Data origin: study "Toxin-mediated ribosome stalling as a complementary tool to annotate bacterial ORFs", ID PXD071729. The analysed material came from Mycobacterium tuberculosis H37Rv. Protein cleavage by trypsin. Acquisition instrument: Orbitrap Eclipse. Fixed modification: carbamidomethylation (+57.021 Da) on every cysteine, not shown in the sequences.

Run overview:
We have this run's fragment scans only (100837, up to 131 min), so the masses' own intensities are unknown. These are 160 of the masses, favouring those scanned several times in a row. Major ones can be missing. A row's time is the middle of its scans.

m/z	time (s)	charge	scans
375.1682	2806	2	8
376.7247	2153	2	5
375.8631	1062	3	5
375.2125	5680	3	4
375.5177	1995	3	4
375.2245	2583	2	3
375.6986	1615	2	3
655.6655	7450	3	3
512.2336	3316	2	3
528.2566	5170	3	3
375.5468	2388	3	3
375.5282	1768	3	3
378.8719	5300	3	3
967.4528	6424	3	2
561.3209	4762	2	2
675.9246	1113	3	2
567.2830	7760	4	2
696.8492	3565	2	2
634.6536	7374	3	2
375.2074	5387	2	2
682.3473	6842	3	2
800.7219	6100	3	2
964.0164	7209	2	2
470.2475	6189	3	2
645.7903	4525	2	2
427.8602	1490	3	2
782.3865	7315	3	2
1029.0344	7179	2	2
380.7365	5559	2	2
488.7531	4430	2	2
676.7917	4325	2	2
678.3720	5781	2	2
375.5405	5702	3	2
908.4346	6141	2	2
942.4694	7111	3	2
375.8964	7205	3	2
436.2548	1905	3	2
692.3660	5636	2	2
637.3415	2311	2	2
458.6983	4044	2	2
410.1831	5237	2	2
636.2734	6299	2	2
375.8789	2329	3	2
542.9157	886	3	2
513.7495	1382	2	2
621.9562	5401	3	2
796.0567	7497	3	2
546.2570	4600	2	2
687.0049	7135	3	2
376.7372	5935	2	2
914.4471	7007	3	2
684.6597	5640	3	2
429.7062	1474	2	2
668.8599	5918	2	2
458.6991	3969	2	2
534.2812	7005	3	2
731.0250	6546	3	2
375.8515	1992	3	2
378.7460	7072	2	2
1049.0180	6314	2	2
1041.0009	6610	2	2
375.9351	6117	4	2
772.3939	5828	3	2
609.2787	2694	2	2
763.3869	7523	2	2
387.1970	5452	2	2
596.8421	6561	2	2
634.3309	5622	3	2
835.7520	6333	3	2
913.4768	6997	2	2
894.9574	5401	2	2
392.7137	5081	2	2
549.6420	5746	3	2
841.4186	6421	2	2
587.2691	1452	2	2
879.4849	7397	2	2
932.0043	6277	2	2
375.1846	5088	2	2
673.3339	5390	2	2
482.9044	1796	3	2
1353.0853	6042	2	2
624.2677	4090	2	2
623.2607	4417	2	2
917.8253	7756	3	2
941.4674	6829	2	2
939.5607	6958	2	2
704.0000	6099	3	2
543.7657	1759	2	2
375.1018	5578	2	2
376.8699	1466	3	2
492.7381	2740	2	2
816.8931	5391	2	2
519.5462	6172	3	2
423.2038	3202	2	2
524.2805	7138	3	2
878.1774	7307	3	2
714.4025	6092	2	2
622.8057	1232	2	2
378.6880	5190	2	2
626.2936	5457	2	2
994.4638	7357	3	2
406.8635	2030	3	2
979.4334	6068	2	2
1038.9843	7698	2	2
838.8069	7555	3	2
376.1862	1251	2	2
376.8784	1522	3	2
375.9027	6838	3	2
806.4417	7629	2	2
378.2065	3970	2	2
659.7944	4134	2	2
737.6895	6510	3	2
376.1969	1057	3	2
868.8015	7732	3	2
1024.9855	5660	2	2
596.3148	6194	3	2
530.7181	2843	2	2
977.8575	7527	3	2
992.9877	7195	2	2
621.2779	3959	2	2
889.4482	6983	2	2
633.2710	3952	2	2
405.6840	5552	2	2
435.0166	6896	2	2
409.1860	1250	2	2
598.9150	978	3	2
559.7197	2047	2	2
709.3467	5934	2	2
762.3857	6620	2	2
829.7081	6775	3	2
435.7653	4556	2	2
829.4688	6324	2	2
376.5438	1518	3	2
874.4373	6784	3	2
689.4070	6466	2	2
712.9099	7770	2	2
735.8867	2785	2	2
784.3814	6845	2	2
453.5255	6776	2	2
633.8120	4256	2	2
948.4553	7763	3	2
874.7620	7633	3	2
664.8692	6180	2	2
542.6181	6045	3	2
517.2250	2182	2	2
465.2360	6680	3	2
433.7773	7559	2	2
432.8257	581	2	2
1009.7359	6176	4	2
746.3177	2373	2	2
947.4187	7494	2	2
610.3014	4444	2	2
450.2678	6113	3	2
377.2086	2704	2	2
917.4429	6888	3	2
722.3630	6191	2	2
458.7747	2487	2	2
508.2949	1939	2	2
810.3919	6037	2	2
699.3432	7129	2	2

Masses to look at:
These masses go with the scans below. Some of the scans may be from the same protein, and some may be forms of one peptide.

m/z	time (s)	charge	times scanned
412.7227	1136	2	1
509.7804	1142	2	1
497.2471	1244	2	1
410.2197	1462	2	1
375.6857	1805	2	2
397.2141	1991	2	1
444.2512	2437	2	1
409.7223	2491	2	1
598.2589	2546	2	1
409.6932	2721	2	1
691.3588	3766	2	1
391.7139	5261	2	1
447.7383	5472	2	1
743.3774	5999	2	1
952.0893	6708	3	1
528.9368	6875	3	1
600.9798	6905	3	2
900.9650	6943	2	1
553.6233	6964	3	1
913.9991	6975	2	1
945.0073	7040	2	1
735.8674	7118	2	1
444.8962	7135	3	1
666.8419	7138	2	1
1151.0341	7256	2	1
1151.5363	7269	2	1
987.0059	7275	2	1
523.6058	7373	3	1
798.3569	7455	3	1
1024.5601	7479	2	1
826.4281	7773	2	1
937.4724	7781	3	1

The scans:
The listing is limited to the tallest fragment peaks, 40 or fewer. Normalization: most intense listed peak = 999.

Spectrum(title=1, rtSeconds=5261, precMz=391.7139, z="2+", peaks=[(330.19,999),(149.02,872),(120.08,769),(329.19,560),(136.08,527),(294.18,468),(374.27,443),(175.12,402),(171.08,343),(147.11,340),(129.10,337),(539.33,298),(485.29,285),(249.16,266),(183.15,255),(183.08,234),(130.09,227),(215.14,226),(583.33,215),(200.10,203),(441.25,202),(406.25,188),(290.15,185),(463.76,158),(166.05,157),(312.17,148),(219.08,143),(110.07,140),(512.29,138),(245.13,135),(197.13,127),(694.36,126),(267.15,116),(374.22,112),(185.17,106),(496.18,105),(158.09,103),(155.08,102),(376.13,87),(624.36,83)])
Assignment: AQAAFFK [confident, 99%]
Ions assigned: imm F = 120.08, y1-H2O = 129.10, y1-NH3 = 130.09, y1 = 147.11, b2-NH3 = 183.08, b2 = 200.10, int AAF = 290.15, y2 = 294.18, y3 = 441.25, y4 = 512.29, y5 = 583.33, y6-NH3 = 694.36

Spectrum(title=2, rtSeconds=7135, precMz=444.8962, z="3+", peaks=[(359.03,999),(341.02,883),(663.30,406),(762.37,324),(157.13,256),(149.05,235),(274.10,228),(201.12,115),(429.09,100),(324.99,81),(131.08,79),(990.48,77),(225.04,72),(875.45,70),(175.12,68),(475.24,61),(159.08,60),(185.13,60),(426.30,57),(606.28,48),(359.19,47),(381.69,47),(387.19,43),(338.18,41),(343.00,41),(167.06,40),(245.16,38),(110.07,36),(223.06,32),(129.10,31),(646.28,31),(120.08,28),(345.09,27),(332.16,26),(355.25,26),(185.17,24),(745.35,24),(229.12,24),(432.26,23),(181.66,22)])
Assignment: ALSADIVGMHYR [confident, 99%]
Ions assigned: imm H = 110.07, a2 = 157.13, y1 = 175.12, b2 = 185.13, int SAD = 274.10, y5^2 = 332.16, y2 = 338.18, y6^2 = 381.69, int LSAD = 387.19, y3 = 475.24, y4 = 606.28, y5-NH3 = 646.28, y5 = 663.30, y6-NH3 = 745.35, y6 = 762.37, y7 = 875.45, y8 = 990.48

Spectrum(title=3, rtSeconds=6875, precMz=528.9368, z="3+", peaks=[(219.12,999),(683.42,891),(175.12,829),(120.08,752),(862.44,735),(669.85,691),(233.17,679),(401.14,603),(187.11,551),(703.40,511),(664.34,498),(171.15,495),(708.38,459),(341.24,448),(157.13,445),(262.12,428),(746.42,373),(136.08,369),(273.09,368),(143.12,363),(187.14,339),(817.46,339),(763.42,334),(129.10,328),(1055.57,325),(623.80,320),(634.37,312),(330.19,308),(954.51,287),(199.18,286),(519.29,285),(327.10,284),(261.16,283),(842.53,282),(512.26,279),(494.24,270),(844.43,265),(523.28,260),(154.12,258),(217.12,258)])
Assignment: M(+15.99)VPWTHANIASSVR [confident, 99%]
Ions assigned: y1 = 175.12, a2 = 219.12, y5 = 519.29, y12^2 = 669.85, y7 = 746.42, y8 = 817.46, y9 = 954.51, y10 = 1055.57

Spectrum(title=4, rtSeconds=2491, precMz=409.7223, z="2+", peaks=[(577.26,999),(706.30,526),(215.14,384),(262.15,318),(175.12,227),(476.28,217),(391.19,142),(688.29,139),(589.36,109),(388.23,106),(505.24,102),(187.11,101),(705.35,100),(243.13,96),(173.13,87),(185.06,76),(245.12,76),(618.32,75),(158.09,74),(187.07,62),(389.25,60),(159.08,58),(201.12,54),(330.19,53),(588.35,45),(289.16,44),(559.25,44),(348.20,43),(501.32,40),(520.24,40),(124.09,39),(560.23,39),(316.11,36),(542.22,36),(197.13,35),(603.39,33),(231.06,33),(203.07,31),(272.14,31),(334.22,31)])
Assignment: LSLSAGDR [confident, 98%]
Ions assigned: y1-NH3 = 158.09, a2 = 173.13, y1 = 175.12, b2 = 201.12, y2-H2O = 272.14, y5 = 505.24, y6 = 618.32, y7 = 705.35

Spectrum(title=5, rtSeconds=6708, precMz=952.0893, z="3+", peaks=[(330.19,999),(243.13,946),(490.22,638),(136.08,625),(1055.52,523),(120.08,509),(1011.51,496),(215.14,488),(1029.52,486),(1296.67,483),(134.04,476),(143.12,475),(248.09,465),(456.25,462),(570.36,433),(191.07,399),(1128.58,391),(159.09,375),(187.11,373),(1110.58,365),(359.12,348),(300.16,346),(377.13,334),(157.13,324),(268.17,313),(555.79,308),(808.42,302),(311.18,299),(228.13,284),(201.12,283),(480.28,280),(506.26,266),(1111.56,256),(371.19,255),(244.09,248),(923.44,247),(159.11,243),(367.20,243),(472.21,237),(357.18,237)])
Assignment: EYAVAVQNDDAWYFEEDGAAELGYK selected as M+1 [tentative, 55%]
Ions assigned: imm F = 120.08, imm Y = 136.08, imm W = 159.09, y3 = 367.20, y4 = 480.28, y8 = 808.42, y9 = 923.44

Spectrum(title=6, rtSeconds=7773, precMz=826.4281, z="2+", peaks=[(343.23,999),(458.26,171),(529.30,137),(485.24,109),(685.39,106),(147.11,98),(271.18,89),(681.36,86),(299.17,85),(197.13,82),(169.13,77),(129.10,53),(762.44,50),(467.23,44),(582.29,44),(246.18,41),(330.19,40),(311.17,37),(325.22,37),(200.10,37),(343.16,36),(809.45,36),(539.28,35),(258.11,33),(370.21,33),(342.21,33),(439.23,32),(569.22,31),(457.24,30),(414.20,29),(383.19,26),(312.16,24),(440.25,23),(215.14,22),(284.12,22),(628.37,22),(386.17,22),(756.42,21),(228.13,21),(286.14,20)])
Assignment: M(+15.99)GSNAEFVVALLAASR [tentative, 60%]
Ions assigned: nothing assigned

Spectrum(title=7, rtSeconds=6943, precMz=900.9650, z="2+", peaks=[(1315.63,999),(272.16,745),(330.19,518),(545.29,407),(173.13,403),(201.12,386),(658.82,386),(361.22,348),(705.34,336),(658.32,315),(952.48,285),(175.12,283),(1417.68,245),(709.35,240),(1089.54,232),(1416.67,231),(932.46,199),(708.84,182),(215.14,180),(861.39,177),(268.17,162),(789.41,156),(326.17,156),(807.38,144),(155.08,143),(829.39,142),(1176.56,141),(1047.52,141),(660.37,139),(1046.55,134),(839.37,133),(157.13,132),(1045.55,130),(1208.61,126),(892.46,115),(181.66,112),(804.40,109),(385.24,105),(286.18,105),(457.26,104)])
Assignment: SIAITPEHYELADSVR [confident, 99%]
Ions assigned: a2 = 173.13, y1 = 175.12, b2 = 201.12, int IT = 215.14, int AIT-H2O = 268.17, b3 = 272.16, int AIT = 286.18, y3 = 361.22, b4 = 385.24, y11^2 = 658.32, y11^2 M+1 = 658.82, y6 = 660.37, y12^2 = 708.84, y12^2 M+1 = 709.35, y7 = 789.41, precursor-NH3^2 = 892.46, y8 = 952.48, y9 = 1089.54, y11 = 1315.63, y12 = 1416.67, y12 M+1 = 1417.68

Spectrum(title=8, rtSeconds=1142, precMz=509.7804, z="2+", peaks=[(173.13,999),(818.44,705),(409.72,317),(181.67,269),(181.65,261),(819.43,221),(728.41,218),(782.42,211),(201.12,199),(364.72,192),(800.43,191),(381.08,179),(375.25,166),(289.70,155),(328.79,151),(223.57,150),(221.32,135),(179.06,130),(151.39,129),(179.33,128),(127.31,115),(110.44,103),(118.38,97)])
Assignment: no peptide assigned

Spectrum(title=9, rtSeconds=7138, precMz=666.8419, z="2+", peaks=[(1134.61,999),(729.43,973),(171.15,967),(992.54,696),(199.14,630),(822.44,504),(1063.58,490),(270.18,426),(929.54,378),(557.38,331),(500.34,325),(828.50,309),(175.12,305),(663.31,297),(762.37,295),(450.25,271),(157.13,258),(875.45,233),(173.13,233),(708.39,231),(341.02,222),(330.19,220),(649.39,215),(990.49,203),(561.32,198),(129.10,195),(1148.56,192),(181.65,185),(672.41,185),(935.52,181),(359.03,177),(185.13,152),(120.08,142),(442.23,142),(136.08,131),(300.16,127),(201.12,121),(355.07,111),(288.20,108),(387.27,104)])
Same neutral mass as scan 2, in a different charge state and at about the same time. Shared peaks include scan 2's b2, y1, y5, y6, y7 and y8.
Assignment: ALSADIVGMHYR [confident, 99%]
Ions assigned: imm Y = 136.08, a2 = 157.13, y1 = 175.12, b2 = 185.13, y5 = 663.31, y6 = 762.37, y7 = 875.45, y8 = 990.49, y10 = 1148.56
Probable co-eluting peptide: VVAAGLNFSDVLK (2+, m/z 666.88): b2 = 199.14, b3 = 270.18, y5 = 561.32, y6 = 708.39, y7 = 822.44, y8 = 935.52, y9 = 992.54, y10 = 1063.58, y11 = 1134.61

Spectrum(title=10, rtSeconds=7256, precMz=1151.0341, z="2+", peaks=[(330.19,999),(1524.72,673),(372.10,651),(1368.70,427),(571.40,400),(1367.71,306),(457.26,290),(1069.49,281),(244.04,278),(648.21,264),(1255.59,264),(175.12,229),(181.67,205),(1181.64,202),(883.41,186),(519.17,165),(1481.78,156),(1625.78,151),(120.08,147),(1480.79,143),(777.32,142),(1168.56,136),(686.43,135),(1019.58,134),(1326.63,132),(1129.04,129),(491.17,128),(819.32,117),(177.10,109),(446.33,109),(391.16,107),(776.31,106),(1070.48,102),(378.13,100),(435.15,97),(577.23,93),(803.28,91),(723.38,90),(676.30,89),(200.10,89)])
Assignment: AAGFDDVTPTASVWCFATASAR [confident, 99%]
Ions assigned: imm F = 120.08, y1 = 175.12, b3 = 200.10, int FDD = 378.13, int AGFD = 391.16, int GFDD = 435.15, b6 = 577.23, b7 = 676.30, y7 = 723.38, y8 = 883.41, y9 = 1069.49, y10 = 1168.56, y11 = 1255.59, y12 = 1326.63, y14 = 1524.72, y15 = 1625.78

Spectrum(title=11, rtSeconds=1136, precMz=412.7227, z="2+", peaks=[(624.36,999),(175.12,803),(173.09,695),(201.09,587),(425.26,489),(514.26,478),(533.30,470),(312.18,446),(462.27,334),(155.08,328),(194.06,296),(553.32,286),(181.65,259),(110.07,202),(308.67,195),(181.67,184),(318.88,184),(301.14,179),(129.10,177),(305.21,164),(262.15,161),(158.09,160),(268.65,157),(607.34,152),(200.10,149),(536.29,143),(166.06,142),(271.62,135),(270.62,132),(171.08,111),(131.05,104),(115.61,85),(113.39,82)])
Assignment: AEAQLHR [confident, 99%]
Ions assigned: imm H = 110.07, y1-NH3 = 158.09, a2 = 173.09, y1 = 175.12, int AQ = 200.10, b2 = 201.09, y4-NH3^2 = 268.65, y2 = 312.18, y3 = 425.26, y4-NH3 = 536.29, y4 = 553.32, y5 = 624.36

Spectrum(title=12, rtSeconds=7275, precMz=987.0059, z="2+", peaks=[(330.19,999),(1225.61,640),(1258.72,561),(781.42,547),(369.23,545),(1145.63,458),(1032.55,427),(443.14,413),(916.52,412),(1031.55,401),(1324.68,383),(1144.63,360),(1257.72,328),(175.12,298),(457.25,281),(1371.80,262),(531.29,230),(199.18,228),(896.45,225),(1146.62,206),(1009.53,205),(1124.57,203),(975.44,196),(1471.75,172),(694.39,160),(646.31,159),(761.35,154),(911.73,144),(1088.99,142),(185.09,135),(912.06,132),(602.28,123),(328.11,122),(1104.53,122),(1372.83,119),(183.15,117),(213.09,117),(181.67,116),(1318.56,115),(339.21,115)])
Assignment: YAGPLFVTDLDSPVEPPR [confident, 99%]
Ions assigned: y1 = 175.12, int AGPL = 339.21, y3 = 369.23, y6 = 694.39, y7 = 781.42, y8 = 896.45, y9 = 1009.53, y10 = 1124.57, y11 = 1225.61, y12 = 1324.68, y13 = 1471.75

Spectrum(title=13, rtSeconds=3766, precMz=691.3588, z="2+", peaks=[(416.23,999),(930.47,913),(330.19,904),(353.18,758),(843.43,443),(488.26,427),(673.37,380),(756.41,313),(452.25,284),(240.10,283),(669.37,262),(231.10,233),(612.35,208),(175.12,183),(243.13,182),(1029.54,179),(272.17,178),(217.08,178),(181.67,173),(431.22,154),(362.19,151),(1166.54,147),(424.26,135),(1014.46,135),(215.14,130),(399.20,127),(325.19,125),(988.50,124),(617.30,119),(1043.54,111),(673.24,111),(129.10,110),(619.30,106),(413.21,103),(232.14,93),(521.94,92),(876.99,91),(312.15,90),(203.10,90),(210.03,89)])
Assignment: (-17.03)-QQLVSSSGPVPSGR [confident, 99%]
Ions assigned: y1 = 175.12, y2 = 232.14, b2 = 240.10, a3 = 325.19, b3 = 353.18, y4-NH3 = 399.20, y4 = 416.23, a4 = 424.26, b4 = 452.25, y6 = 612.35, y7 = 669.37, y8 = 756.41, y9 = 843.43, y10 = 930.47, y11 = 1029.54

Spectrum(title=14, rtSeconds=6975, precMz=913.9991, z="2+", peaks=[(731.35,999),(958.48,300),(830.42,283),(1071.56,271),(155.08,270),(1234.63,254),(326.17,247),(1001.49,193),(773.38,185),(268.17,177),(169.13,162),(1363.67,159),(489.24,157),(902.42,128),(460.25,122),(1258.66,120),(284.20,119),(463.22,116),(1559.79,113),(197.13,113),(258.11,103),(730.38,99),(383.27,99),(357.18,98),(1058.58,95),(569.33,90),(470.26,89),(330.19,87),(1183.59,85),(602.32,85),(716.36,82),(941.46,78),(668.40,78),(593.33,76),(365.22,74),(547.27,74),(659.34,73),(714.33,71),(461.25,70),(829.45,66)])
Assignment: DAAVLVAEGIDVTLPSTR [fairly confident, 90%]
Ions assigned: b3 = 258.11, b4 = 357.18, y4 = 460.25, b5 = 470.26, b6 = 569.33, y10 = 1058.58, y12 = 1258.66
Probable co-eluting peptide: VALVVDAVEGDDVVCTVVEGGPVSDNK (3+, m/z 914.79): b3 = 284.20, b4 = 383.27, y4 = 463.22, y6 = 659.34, b7 = 668.40, y7 = 716.36, y8 = 773.38, y9 = 902.42, y10 = 1001.49, b12 = 1183.59, y15 = 1559.79

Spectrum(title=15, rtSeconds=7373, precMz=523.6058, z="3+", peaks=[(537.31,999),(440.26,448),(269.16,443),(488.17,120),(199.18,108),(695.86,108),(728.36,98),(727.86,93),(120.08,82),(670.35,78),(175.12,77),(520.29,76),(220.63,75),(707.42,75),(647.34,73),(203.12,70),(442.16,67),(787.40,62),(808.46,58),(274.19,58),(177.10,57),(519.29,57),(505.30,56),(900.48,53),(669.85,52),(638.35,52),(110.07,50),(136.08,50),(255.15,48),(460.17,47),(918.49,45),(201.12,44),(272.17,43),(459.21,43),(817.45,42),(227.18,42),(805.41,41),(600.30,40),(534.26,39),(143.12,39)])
Relative to scan 3, the neutral mass is about 15.99 Da lighter. The peaks in common include scan 3's y1, y5, y8 and y12^2.
Assignment: MVPWTHANIASSVR [fairly confident, 90%]
Ions assigned: imm H = 110.07, y1 = 175.12, a2 = 203.12, y2 = 274.19, y5 = 519.29, y12^2 = 669.85, y12^2 M+1 = 670.35, y8 = 817.45
Probable co-eluting peptide: LLGSFELTGIPPAPR (3+, m/z 523.30): b2 = 227.18, y2 = 272.17, y4 = 440.26, y5 = 537.31, b6 = 647.34, y7 = 707.42, y8 = 808.46, b9 = 918.49

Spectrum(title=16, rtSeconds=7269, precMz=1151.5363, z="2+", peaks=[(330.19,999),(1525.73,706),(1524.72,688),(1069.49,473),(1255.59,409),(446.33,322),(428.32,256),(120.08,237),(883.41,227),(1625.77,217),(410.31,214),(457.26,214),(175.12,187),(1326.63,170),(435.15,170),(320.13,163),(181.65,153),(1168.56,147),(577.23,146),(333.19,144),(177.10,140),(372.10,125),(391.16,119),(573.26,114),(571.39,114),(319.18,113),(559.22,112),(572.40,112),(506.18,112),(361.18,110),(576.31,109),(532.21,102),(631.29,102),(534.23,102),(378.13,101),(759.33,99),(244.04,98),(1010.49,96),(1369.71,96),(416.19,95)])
Assignment: AAGFDDVTPTASVWCFATASAR selected as M+1 [confident, 99%]
Ions assigned: imm F = 120.08, y1 = 175.12, int GFD = 320.13, y3 = 333.19, int FDD = 378.13, int AGFD = 391.16, int GFDD = 435.15, b6-H2O = 559.22, y6 = 576.31, b6 = 577.23, b8-H2O = 759.33, y8 = 883.41, y9 = 1069.49, y10 = 1168.56, y11 = 1255.59, y12 = 1326.63, y14 = 1524.72, y14 M+1 = 1525.73, y15 = 1625.77

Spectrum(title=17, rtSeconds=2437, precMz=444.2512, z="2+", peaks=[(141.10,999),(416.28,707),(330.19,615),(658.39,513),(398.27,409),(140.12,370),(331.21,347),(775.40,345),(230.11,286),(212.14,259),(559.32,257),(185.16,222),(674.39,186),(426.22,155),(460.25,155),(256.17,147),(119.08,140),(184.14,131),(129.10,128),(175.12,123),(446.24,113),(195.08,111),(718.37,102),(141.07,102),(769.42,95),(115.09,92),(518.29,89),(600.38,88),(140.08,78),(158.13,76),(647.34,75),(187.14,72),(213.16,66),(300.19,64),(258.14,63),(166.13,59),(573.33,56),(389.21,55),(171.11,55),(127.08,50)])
Assignment: TQVIDGVR [confident, 99%]
Ions assigned: y1 = 175.12, b2 = 230.11, y3 = 331.21, y4 = 446.24, y5 = 559.32, y6 = 658.39, y7-NH3 = 769.42
Probable co-eluting peptide: VLTIANQK (2+, m/z 443.77): b2 = 213.16, y3 = 389.21, y4 = 460.25, y5 = 573.33, y6 = 674.39

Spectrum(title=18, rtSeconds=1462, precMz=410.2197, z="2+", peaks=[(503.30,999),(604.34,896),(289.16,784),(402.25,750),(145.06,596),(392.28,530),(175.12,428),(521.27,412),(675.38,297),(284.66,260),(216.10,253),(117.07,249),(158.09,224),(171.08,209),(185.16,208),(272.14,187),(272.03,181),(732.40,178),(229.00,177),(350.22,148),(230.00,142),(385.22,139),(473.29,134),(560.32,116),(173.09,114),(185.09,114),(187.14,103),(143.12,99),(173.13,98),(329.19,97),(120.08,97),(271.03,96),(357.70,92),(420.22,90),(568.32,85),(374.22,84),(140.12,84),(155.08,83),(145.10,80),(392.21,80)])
Assignment: SGATTLGGR [confident, 99%]
Ions assigned: a2 = 117.07, b2 = 145.06, int AT-CO = 145.10, int AT-H2O = 155.08, y1-NH3 = 158.09, int AT = 173.09, y1 = 175.12, b3 = 216.10, y3-NH3 = 272.14, y3 = 289.16, y7-H2O^2 = 329.19, y8-H2O^2 = 357.70, y4-NH3 = 385.22, y4 = 402.25, y5 = 503.30, y6 = 604.34, y7 = 675.38, y8 = 732.40

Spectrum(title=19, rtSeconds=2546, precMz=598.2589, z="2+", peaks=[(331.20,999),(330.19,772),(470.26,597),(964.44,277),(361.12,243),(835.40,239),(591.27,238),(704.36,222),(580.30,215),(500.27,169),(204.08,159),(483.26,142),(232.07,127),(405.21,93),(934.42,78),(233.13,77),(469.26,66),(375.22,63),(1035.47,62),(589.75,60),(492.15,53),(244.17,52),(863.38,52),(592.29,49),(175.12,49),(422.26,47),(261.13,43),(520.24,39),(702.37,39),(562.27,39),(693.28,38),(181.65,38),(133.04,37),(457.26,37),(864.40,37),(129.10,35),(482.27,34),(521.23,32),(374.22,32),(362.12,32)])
Assignment: CAEMIADTER [confident, 99%]
Ions assigned: a1 = 133.04, y1 = 175.12, a2 = 204.08, b2 = 232.07, b3 = 361.12, y3 = 405.21, b4 = 492.15, y4 = 520.24, precursor-NH3^2 = 589.75, y5 = 591.27, y6 = 704.36, y7 = 835.40, y8 = 964.44, y9 = 1035.47

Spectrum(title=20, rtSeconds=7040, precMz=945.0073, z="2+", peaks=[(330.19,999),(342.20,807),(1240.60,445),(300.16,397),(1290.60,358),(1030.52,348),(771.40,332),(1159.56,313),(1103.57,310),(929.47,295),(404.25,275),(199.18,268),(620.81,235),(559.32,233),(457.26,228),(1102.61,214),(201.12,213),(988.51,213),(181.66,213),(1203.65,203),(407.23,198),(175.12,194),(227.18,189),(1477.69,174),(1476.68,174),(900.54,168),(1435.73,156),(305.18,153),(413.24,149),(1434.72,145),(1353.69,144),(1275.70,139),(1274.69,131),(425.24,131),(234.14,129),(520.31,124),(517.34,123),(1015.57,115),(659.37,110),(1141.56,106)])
Assignment: LLDICATSDGAAALIVASK [confident, 99%]
Ions assigned: a2 = 199.18, b2 = 227.18, y2 = 234.14, y3 = 305.18, b3 = 342.20, y4 = 404.25, y5 = 517.34, y10 = 900.54, y11 = 1015.57, y12 = 1102.61, y13 = 1203.65, y14 = 1274.69, y14 M+1 = 1275.70, y15 = 1434.72, y15 M+1 = 1435.73

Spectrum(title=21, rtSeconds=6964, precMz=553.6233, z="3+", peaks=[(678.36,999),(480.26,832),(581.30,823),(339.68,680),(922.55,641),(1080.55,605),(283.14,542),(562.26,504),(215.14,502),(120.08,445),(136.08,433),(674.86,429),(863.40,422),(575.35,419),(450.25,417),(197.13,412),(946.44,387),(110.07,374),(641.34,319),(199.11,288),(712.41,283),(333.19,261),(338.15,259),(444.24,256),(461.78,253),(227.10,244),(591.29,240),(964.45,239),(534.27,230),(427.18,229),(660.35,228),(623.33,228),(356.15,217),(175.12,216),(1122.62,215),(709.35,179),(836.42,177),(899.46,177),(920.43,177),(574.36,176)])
Assignment: FYPEEAPIHTVTVR [fairly confident, 90%]
Ions assigned: imm H = 110.07, imm F = 120.08, imm Y = 136.08, y1 = 175.12, a2 = 283.14, int PEE = 356.15, int PEEA = 427.18, y12^3 = 450.25, y8^2 = 461.78, y5 = 575.35, y12^2 = 674.86, y6 = 712.41, y8 = 922.55, y10 = 1122.62
Probable co-eluting peptide: EIAEHPFGTPTFTGR (3+, m/z 553.94): y3 = 333.19, y4 = 480.26, y5 = 581.30, y6 = 678.36, y8 = 836.42, y10 = 1080.55

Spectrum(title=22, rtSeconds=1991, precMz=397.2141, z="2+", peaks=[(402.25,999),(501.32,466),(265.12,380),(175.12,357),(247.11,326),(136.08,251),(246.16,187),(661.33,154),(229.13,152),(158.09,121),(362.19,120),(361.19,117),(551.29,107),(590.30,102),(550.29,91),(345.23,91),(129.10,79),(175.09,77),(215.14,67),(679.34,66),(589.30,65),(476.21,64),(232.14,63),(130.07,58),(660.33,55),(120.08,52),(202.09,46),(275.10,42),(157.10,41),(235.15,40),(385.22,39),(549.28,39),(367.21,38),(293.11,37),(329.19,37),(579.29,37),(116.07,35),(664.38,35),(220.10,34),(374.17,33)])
Assignment: EYVGVAR [confident, 99%]
Ions assigned: int VG-CO = 129.10, imm Y = 136.08, int VG = 157.10, y1-NH3 = 158.09, y1 = 175.12, y2-NH3 = 229.13, y2 = 246.16, a2 = 265.12, b2-H2O = 275.10, b2 = 293.11, y3 = 345.23, b3-H2O = 374.17, y4-NH3 = 385.22, y4 = 402.25, y5 = 501.32, y6 = 664.38

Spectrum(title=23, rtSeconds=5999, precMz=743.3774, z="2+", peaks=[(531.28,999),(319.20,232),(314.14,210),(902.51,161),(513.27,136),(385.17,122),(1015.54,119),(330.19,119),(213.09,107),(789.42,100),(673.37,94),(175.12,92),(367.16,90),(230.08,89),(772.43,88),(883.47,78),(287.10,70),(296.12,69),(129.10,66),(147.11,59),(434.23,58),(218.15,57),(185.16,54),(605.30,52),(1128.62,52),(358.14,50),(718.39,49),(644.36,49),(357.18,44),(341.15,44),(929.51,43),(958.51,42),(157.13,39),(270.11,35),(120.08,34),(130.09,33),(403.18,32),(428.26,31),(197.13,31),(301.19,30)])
Assignment: NDGALGWVGTSPVGR [confident, 99%]
Ions assigned: y1 = 175.12, b2 = 230.08, b3 = 287.10, b4 = 358.14, y4 = 428.26, y7 = 673.37, y8 = 772.43, y9 = 958.51, y10 = 1015.54, y11 = 1128.62
Probable co-eluting peptide: LADNGILAIANTGSR (2+, m/z 743.40): y6 = 605.30, y7 = 718.39, y8 = 789.42, y9 = 902.51

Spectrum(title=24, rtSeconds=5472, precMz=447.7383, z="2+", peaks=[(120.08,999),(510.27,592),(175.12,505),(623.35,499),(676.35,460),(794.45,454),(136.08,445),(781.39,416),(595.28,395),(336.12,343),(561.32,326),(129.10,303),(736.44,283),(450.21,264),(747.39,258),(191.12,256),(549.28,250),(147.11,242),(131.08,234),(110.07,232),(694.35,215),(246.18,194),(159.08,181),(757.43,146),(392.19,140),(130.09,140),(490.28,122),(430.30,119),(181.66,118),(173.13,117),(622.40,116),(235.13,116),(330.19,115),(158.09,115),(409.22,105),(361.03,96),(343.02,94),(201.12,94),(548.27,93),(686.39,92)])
Assignment: ISVFGSER [confident, 99%]
Ions assigned: imm F = 120.08, y1-NH3 = 158.09, a2 = 173.13, y1 = 175.12, b2 = 201.12, y5 = 595.28, y6-H2O = 676.35, y6 = 694.35, y7 = 781.39
Probable co-eluting peptide: SALLTAYR (2+, m/z 447.76): b2 = 159.08, y3 = 409.22, y4 = 510.27, y5 = 623.35, y6 = 736.44

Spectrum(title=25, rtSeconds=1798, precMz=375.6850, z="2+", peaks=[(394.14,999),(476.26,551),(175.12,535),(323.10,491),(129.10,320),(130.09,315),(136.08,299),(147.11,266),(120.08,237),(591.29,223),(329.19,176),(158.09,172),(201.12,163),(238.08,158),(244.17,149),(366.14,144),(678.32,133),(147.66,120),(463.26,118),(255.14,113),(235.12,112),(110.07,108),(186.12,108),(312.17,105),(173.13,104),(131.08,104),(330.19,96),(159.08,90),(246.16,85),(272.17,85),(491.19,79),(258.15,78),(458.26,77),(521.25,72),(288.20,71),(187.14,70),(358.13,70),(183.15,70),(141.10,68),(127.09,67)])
Assignment: ASDFGPR selected as M+1 [confident, 99%]
Ions assigned: imm F = 120.08, a2 = 131.08, y1-NH3 = 158.09, b2 = 159.08, y1 = 175.12, y2-NH3 = 255.14, y2 = 272.17, y3-NH3 = 312.17, y3 = 329.19, y4 = 476.26, y5 = 591.29, y6 = 678.32

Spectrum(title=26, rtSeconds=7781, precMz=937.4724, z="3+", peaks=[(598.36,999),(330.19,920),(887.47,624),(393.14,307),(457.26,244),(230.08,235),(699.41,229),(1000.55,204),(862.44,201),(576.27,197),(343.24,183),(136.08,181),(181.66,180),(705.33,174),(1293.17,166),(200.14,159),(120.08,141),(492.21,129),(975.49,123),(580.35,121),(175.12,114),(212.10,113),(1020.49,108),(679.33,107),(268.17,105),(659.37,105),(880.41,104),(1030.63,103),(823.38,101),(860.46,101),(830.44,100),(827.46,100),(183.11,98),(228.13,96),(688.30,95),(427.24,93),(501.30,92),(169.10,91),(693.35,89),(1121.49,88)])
Assignment: DNYVNVSDITPTVYDLLGMTPPGTVK selected as M+1 [fairly confident, 90%]
Ions assigned: imm Y = 136.08, b2 = 230.08, b3 = 393.14, b4 = 492.21, y5 = 501.30, int PTVYD = 576.27, y6-H2O = 580.35, y6 = 598.36, b6-NH3 = 688.30, y7 = 699.41, b6 = 705.33, y8 = 830.44, y9 = 887.47, y10 = 1000.55

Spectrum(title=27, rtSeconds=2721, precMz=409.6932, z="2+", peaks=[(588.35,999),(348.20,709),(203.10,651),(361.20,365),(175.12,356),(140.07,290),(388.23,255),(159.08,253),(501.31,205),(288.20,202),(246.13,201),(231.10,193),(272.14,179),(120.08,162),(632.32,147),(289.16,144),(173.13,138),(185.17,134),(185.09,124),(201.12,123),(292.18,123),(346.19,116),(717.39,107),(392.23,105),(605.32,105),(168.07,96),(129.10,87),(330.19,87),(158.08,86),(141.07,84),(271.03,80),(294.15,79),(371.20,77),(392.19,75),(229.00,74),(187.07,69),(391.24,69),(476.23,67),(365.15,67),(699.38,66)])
Assignment: DAGVDWR [fairly confident, 95%]
Ions assigned: a2 = 159.08, y1 = 175.12, b2 = 187.07, y2 = 361.20, y3 = 476.23, y5 = 632.32

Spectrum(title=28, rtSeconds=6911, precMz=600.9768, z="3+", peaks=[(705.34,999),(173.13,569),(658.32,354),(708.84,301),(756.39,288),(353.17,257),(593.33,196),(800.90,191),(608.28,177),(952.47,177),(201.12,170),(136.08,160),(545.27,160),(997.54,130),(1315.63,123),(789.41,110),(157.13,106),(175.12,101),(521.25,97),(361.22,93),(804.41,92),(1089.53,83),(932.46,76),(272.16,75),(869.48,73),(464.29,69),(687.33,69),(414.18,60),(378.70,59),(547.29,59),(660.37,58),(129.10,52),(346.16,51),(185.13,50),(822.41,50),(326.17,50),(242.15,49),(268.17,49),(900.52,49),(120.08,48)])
The same neutral mass as scan 7, in a different charge state. Shared peaks include scan 7's y3, y6, y7, y8, y9, y11, y11^2 and y12^2.
Assignment: SIAITPEHYELADSVR [confident, 99%]
Ions assigned: imm Y = 136.08, int IA-CO = 157.13, a2 = 173.13, y1 = 175.12, int IA = 185.13, b2 = 201.12, b3 = 272.16, y3 = 361.22, y9^2 = 545.27, y5 = 547.29, y11^2 = 658.32, y6 = 660.37, y12^2 = 708.84, y7 = 789.41, y14^2 = 800.90, y8 = 952.47, y9 = 1089.53, y11 = 1315.63

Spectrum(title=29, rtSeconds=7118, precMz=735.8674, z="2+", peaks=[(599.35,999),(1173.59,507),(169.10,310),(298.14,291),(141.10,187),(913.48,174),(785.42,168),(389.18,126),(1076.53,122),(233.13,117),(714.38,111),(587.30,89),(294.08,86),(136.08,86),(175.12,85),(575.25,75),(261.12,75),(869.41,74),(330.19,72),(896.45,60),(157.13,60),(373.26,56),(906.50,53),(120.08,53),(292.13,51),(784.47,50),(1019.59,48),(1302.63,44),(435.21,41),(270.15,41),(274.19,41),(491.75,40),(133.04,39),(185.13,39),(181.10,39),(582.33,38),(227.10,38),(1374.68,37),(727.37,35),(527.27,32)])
Assignment: ALATLIDHAISACD [fairly confident, 90%]
Ions assigned: imm C(cam) = 133.04, a2 = 157.13, b2 = 185.13, y2 = 294.08, b9 = 906.50, b10 = 1019.59

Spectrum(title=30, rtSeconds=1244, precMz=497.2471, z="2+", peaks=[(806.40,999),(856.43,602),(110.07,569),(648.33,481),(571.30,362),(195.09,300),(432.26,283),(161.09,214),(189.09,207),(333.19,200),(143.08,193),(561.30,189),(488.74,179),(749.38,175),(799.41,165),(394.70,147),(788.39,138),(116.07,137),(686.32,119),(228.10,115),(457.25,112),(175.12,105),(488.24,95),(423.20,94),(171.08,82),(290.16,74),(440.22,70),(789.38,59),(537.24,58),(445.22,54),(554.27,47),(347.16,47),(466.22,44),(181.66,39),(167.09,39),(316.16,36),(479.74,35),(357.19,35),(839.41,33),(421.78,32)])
Assignment: HGLDNPNAR [confident, 99%]
Ions assigned: imm H = 110.07, a2 = 167.09, y1 = 175.12, b2 = 195.09, b3-H2O = 290.16, b4 = 423.20, int LDNP = 440.22, y4 = 457.25, precursor-H2O^2 = 488.24, b5 = 537.24, y5-NH3 = 554.27, y5 = 571.30, y6 = 686.32, y7 = 799.41, y8-NH3 = 839.41, y8 = 856.43

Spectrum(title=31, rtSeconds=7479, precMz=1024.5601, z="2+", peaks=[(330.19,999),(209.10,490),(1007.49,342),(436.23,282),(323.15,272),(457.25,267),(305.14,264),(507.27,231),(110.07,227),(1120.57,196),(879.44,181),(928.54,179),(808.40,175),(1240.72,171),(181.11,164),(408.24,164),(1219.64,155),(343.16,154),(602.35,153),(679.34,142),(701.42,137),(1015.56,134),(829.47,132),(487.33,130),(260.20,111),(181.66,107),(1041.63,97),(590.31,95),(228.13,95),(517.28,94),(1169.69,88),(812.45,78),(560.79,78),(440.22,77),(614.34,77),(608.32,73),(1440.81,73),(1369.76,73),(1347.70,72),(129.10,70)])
Assignment: HANIATAEAQIVQVDQVLK [confident, 99%]
Ions assigned: imm H = 110.07, y1-H2O = 129.10, a2 = 181.11, b2 = 209.10, int NI = 228.13, y2 = 260.20, b3-H2O = 305.14, b3 = 323.15, int QVD = 343.16, a4 = 408.24, b4 = 436.23, b9^2 = 440.22, y4 = 487.33, b5 = 507.27, b11^2 = 560.79, b6-H2O = 590.31, y5 = 602.35, b6 = 608.32, y6 = 701.42, b8 = 808.40, y7-NH3 = 812.45, y7 = 829.47, b9 = 879.44, y8 = 928.54, b10 = 1007.49, precursor-H2O^2 = 1015.56, y9 = 1041.63, b11 = 1120.57, y10 = 1169.69, b12 = 1219.64, y11 = 1240.72, b13 = 1347.70, y12 = 1369.76, y13 = 1440.81

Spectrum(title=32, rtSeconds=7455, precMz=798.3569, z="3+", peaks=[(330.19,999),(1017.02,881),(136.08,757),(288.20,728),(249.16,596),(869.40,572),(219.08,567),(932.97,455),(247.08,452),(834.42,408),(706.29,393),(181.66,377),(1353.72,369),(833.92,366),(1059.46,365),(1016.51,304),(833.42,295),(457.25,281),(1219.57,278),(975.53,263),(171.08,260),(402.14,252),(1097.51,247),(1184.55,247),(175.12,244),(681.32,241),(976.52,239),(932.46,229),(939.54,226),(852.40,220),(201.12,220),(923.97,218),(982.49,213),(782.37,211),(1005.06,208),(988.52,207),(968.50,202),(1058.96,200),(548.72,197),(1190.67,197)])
Assignment: YLADEHDHDLSDLSTYDDIR [confident, 99%]
Ions assigned: imm Y = 136.08, y1 = 175.12, a2 = 249.16, y2 = 288.20, b9^2 = 548.72, y5 = 681.32, b12^2 = 706.29, y6 = 782.37, y7 = 869.40, y8 = 982.49, y18^2 = 1058.96, y18^2 M+1 = 1059.46, y9 = 1097.51, y10 = 1184.55

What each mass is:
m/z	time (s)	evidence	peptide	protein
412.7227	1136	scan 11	AEAQLHR	Methyltransferase domain-containing protein (I6X9X6)
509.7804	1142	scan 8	unknown	-
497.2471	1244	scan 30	HGLDNPNAR	Probable nonspecific lipid-transfer protein (O06144)
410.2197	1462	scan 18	SGATTLGGR	Probable nonspecific lipid-transfer protein (O06144)
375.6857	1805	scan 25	ASDFGPR selected as M+1	fadD7
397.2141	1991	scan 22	EYVGVAR	Rv1152
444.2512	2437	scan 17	TQVIDGVR	Rv1152
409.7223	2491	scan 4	LSLSAGDR	Conserved protein (O53362)
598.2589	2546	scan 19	CAEMIADTER	fadE6
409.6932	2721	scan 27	DAGVDWR	Probable nonspecific lipid-transfer protein (O06144)
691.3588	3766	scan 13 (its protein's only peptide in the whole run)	(-17.03)-QQLVSSSGPVPSGR	atsA (rests on one peptide)
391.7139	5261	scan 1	AQAAFFK	Rv0635
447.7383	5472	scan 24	ISVFGSER	Conserved protein (O53362)
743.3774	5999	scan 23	NDGALGWVGTSPVGR	Rv0712
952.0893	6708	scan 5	EYAVAVQNDDAWYFEEDGAAELGYK selected as M+1 (uncertain)	Rv0635, if the peptide is right
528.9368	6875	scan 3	M(+15.99)VPWTHANIASSVR	fadD7
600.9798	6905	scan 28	SIAITPEHYELADSVR	fadE6
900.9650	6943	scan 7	SIAITPEHYELADSVR	fadE6
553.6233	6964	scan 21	FYPEEAPIHTVTVR	Rv0712
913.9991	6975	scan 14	DAAVLVAEGIDVTLPSTR	pheS
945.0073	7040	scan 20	LLDICATSDGAAALIVASK	Probable nonspecific lipid-transfer protein (O06144)
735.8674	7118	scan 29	ALATLIDHAISACD	grcC2
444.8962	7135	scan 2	ALSADIVGMHYR	Rv0635
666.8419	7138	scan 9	ALSADIVGMHYR	Rv0635
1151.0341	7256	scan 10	AAGFDDVTPTASVWCFATASAR	Methyltransferase domain-containing protein (I6X9X6)
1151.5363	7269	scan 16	AAGFDDVTPTASVWCFATASAR selected as M+1	Methyltransferase domain-containing protein (I6X9X6)
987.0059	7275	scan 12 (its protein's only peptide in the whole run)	YAGPLFVTDLDSPVEPPR	Possible membrane protein (I6YCQ7) (rests on one peptide)
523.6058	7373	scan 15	MVPWTHANIASSVR	fadD7
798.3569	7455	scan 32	YLADEHDHDLSDLSTYDDIR	Conserved protein (O53362)
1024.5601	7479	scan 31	HANIATAEAQIVQVDQVLK	Rv0635
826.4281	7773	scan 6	M(+15.99)GSNAEFVVALLAASR (uncertain)	fadD7, if the peptide is right
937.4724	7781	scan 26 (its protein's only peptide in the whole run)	DNYVNVSDITPTVYDLLGMTPPGTVK selected as M+1	atsA (rests on one peptide)

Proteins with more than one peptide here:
- Scans 1, 2, 9 and 31: 3 peptides of UPF0336 protein Rv0635 (Rv0635, P9WFK1). These scans cover residues 2-13 and 67-92 of its 158 residues. Scan 5 may belong here too.
- Scans 3, 15 and 25: 2 peptides of Probable fatty-acid-CoA ligase FadD7 (Fatty-acid-CoA synthetase) (Fatty-acid-CoA synthase) (fadD7, O07169). These scans cover residues 2-8 and 184-197 of its 525 residues. Scan 6 may belong here too.
- Scans 4, 24 and 32: 3 peptides of Conserved protein (Rv3311, O53362). These scans cover residues 10-17, 280-287 and 292-311 of its 420 residues.
- Scans 7, 19 and 28: 2 peptides of Probable acyl-CoA dehydrogenase FadE6 (fadE6, P95228). These scans cover residues 2-17 and 257-266 of its 731 residues.
- Scans 10, 11 and 16: 2 peptides of Methyltransferase domain-containing protein (Rv0839, I6X9X6). These scans cover residues 81-87 and 189-210 of its 270 residues.
- Scans 13 and 26: 2 peptides of Possible arylsulfatase AtsA (Aryl-sulfate sulphohydrolase) (Arylsulphatase) (atsA, P95059). These scans cover residues 448-473 and 671-684 of its 787 residues.
- Scans 17 and 22: 2 peptides of HTH-type transcriptional regulator Rv1152 (Rv1152, O06550). These scans cover residues 23-30 and 96-102 of its 121 residues.
- Scans 18, 20, 27 and 30: 4 peptides of Probable nonspecific lipid-transfer protein (Rv1627c, O06144). These scans cover residues 40-46, 178-186, 208-226 and 330-338 of its 402 residues.
- Scans 21 and 23: 2 peptides of Formylglycine-generating enzyme (Rv0712, I6Y8I5). These scans cover residues 20-33 and 188-202 of its 299 residues.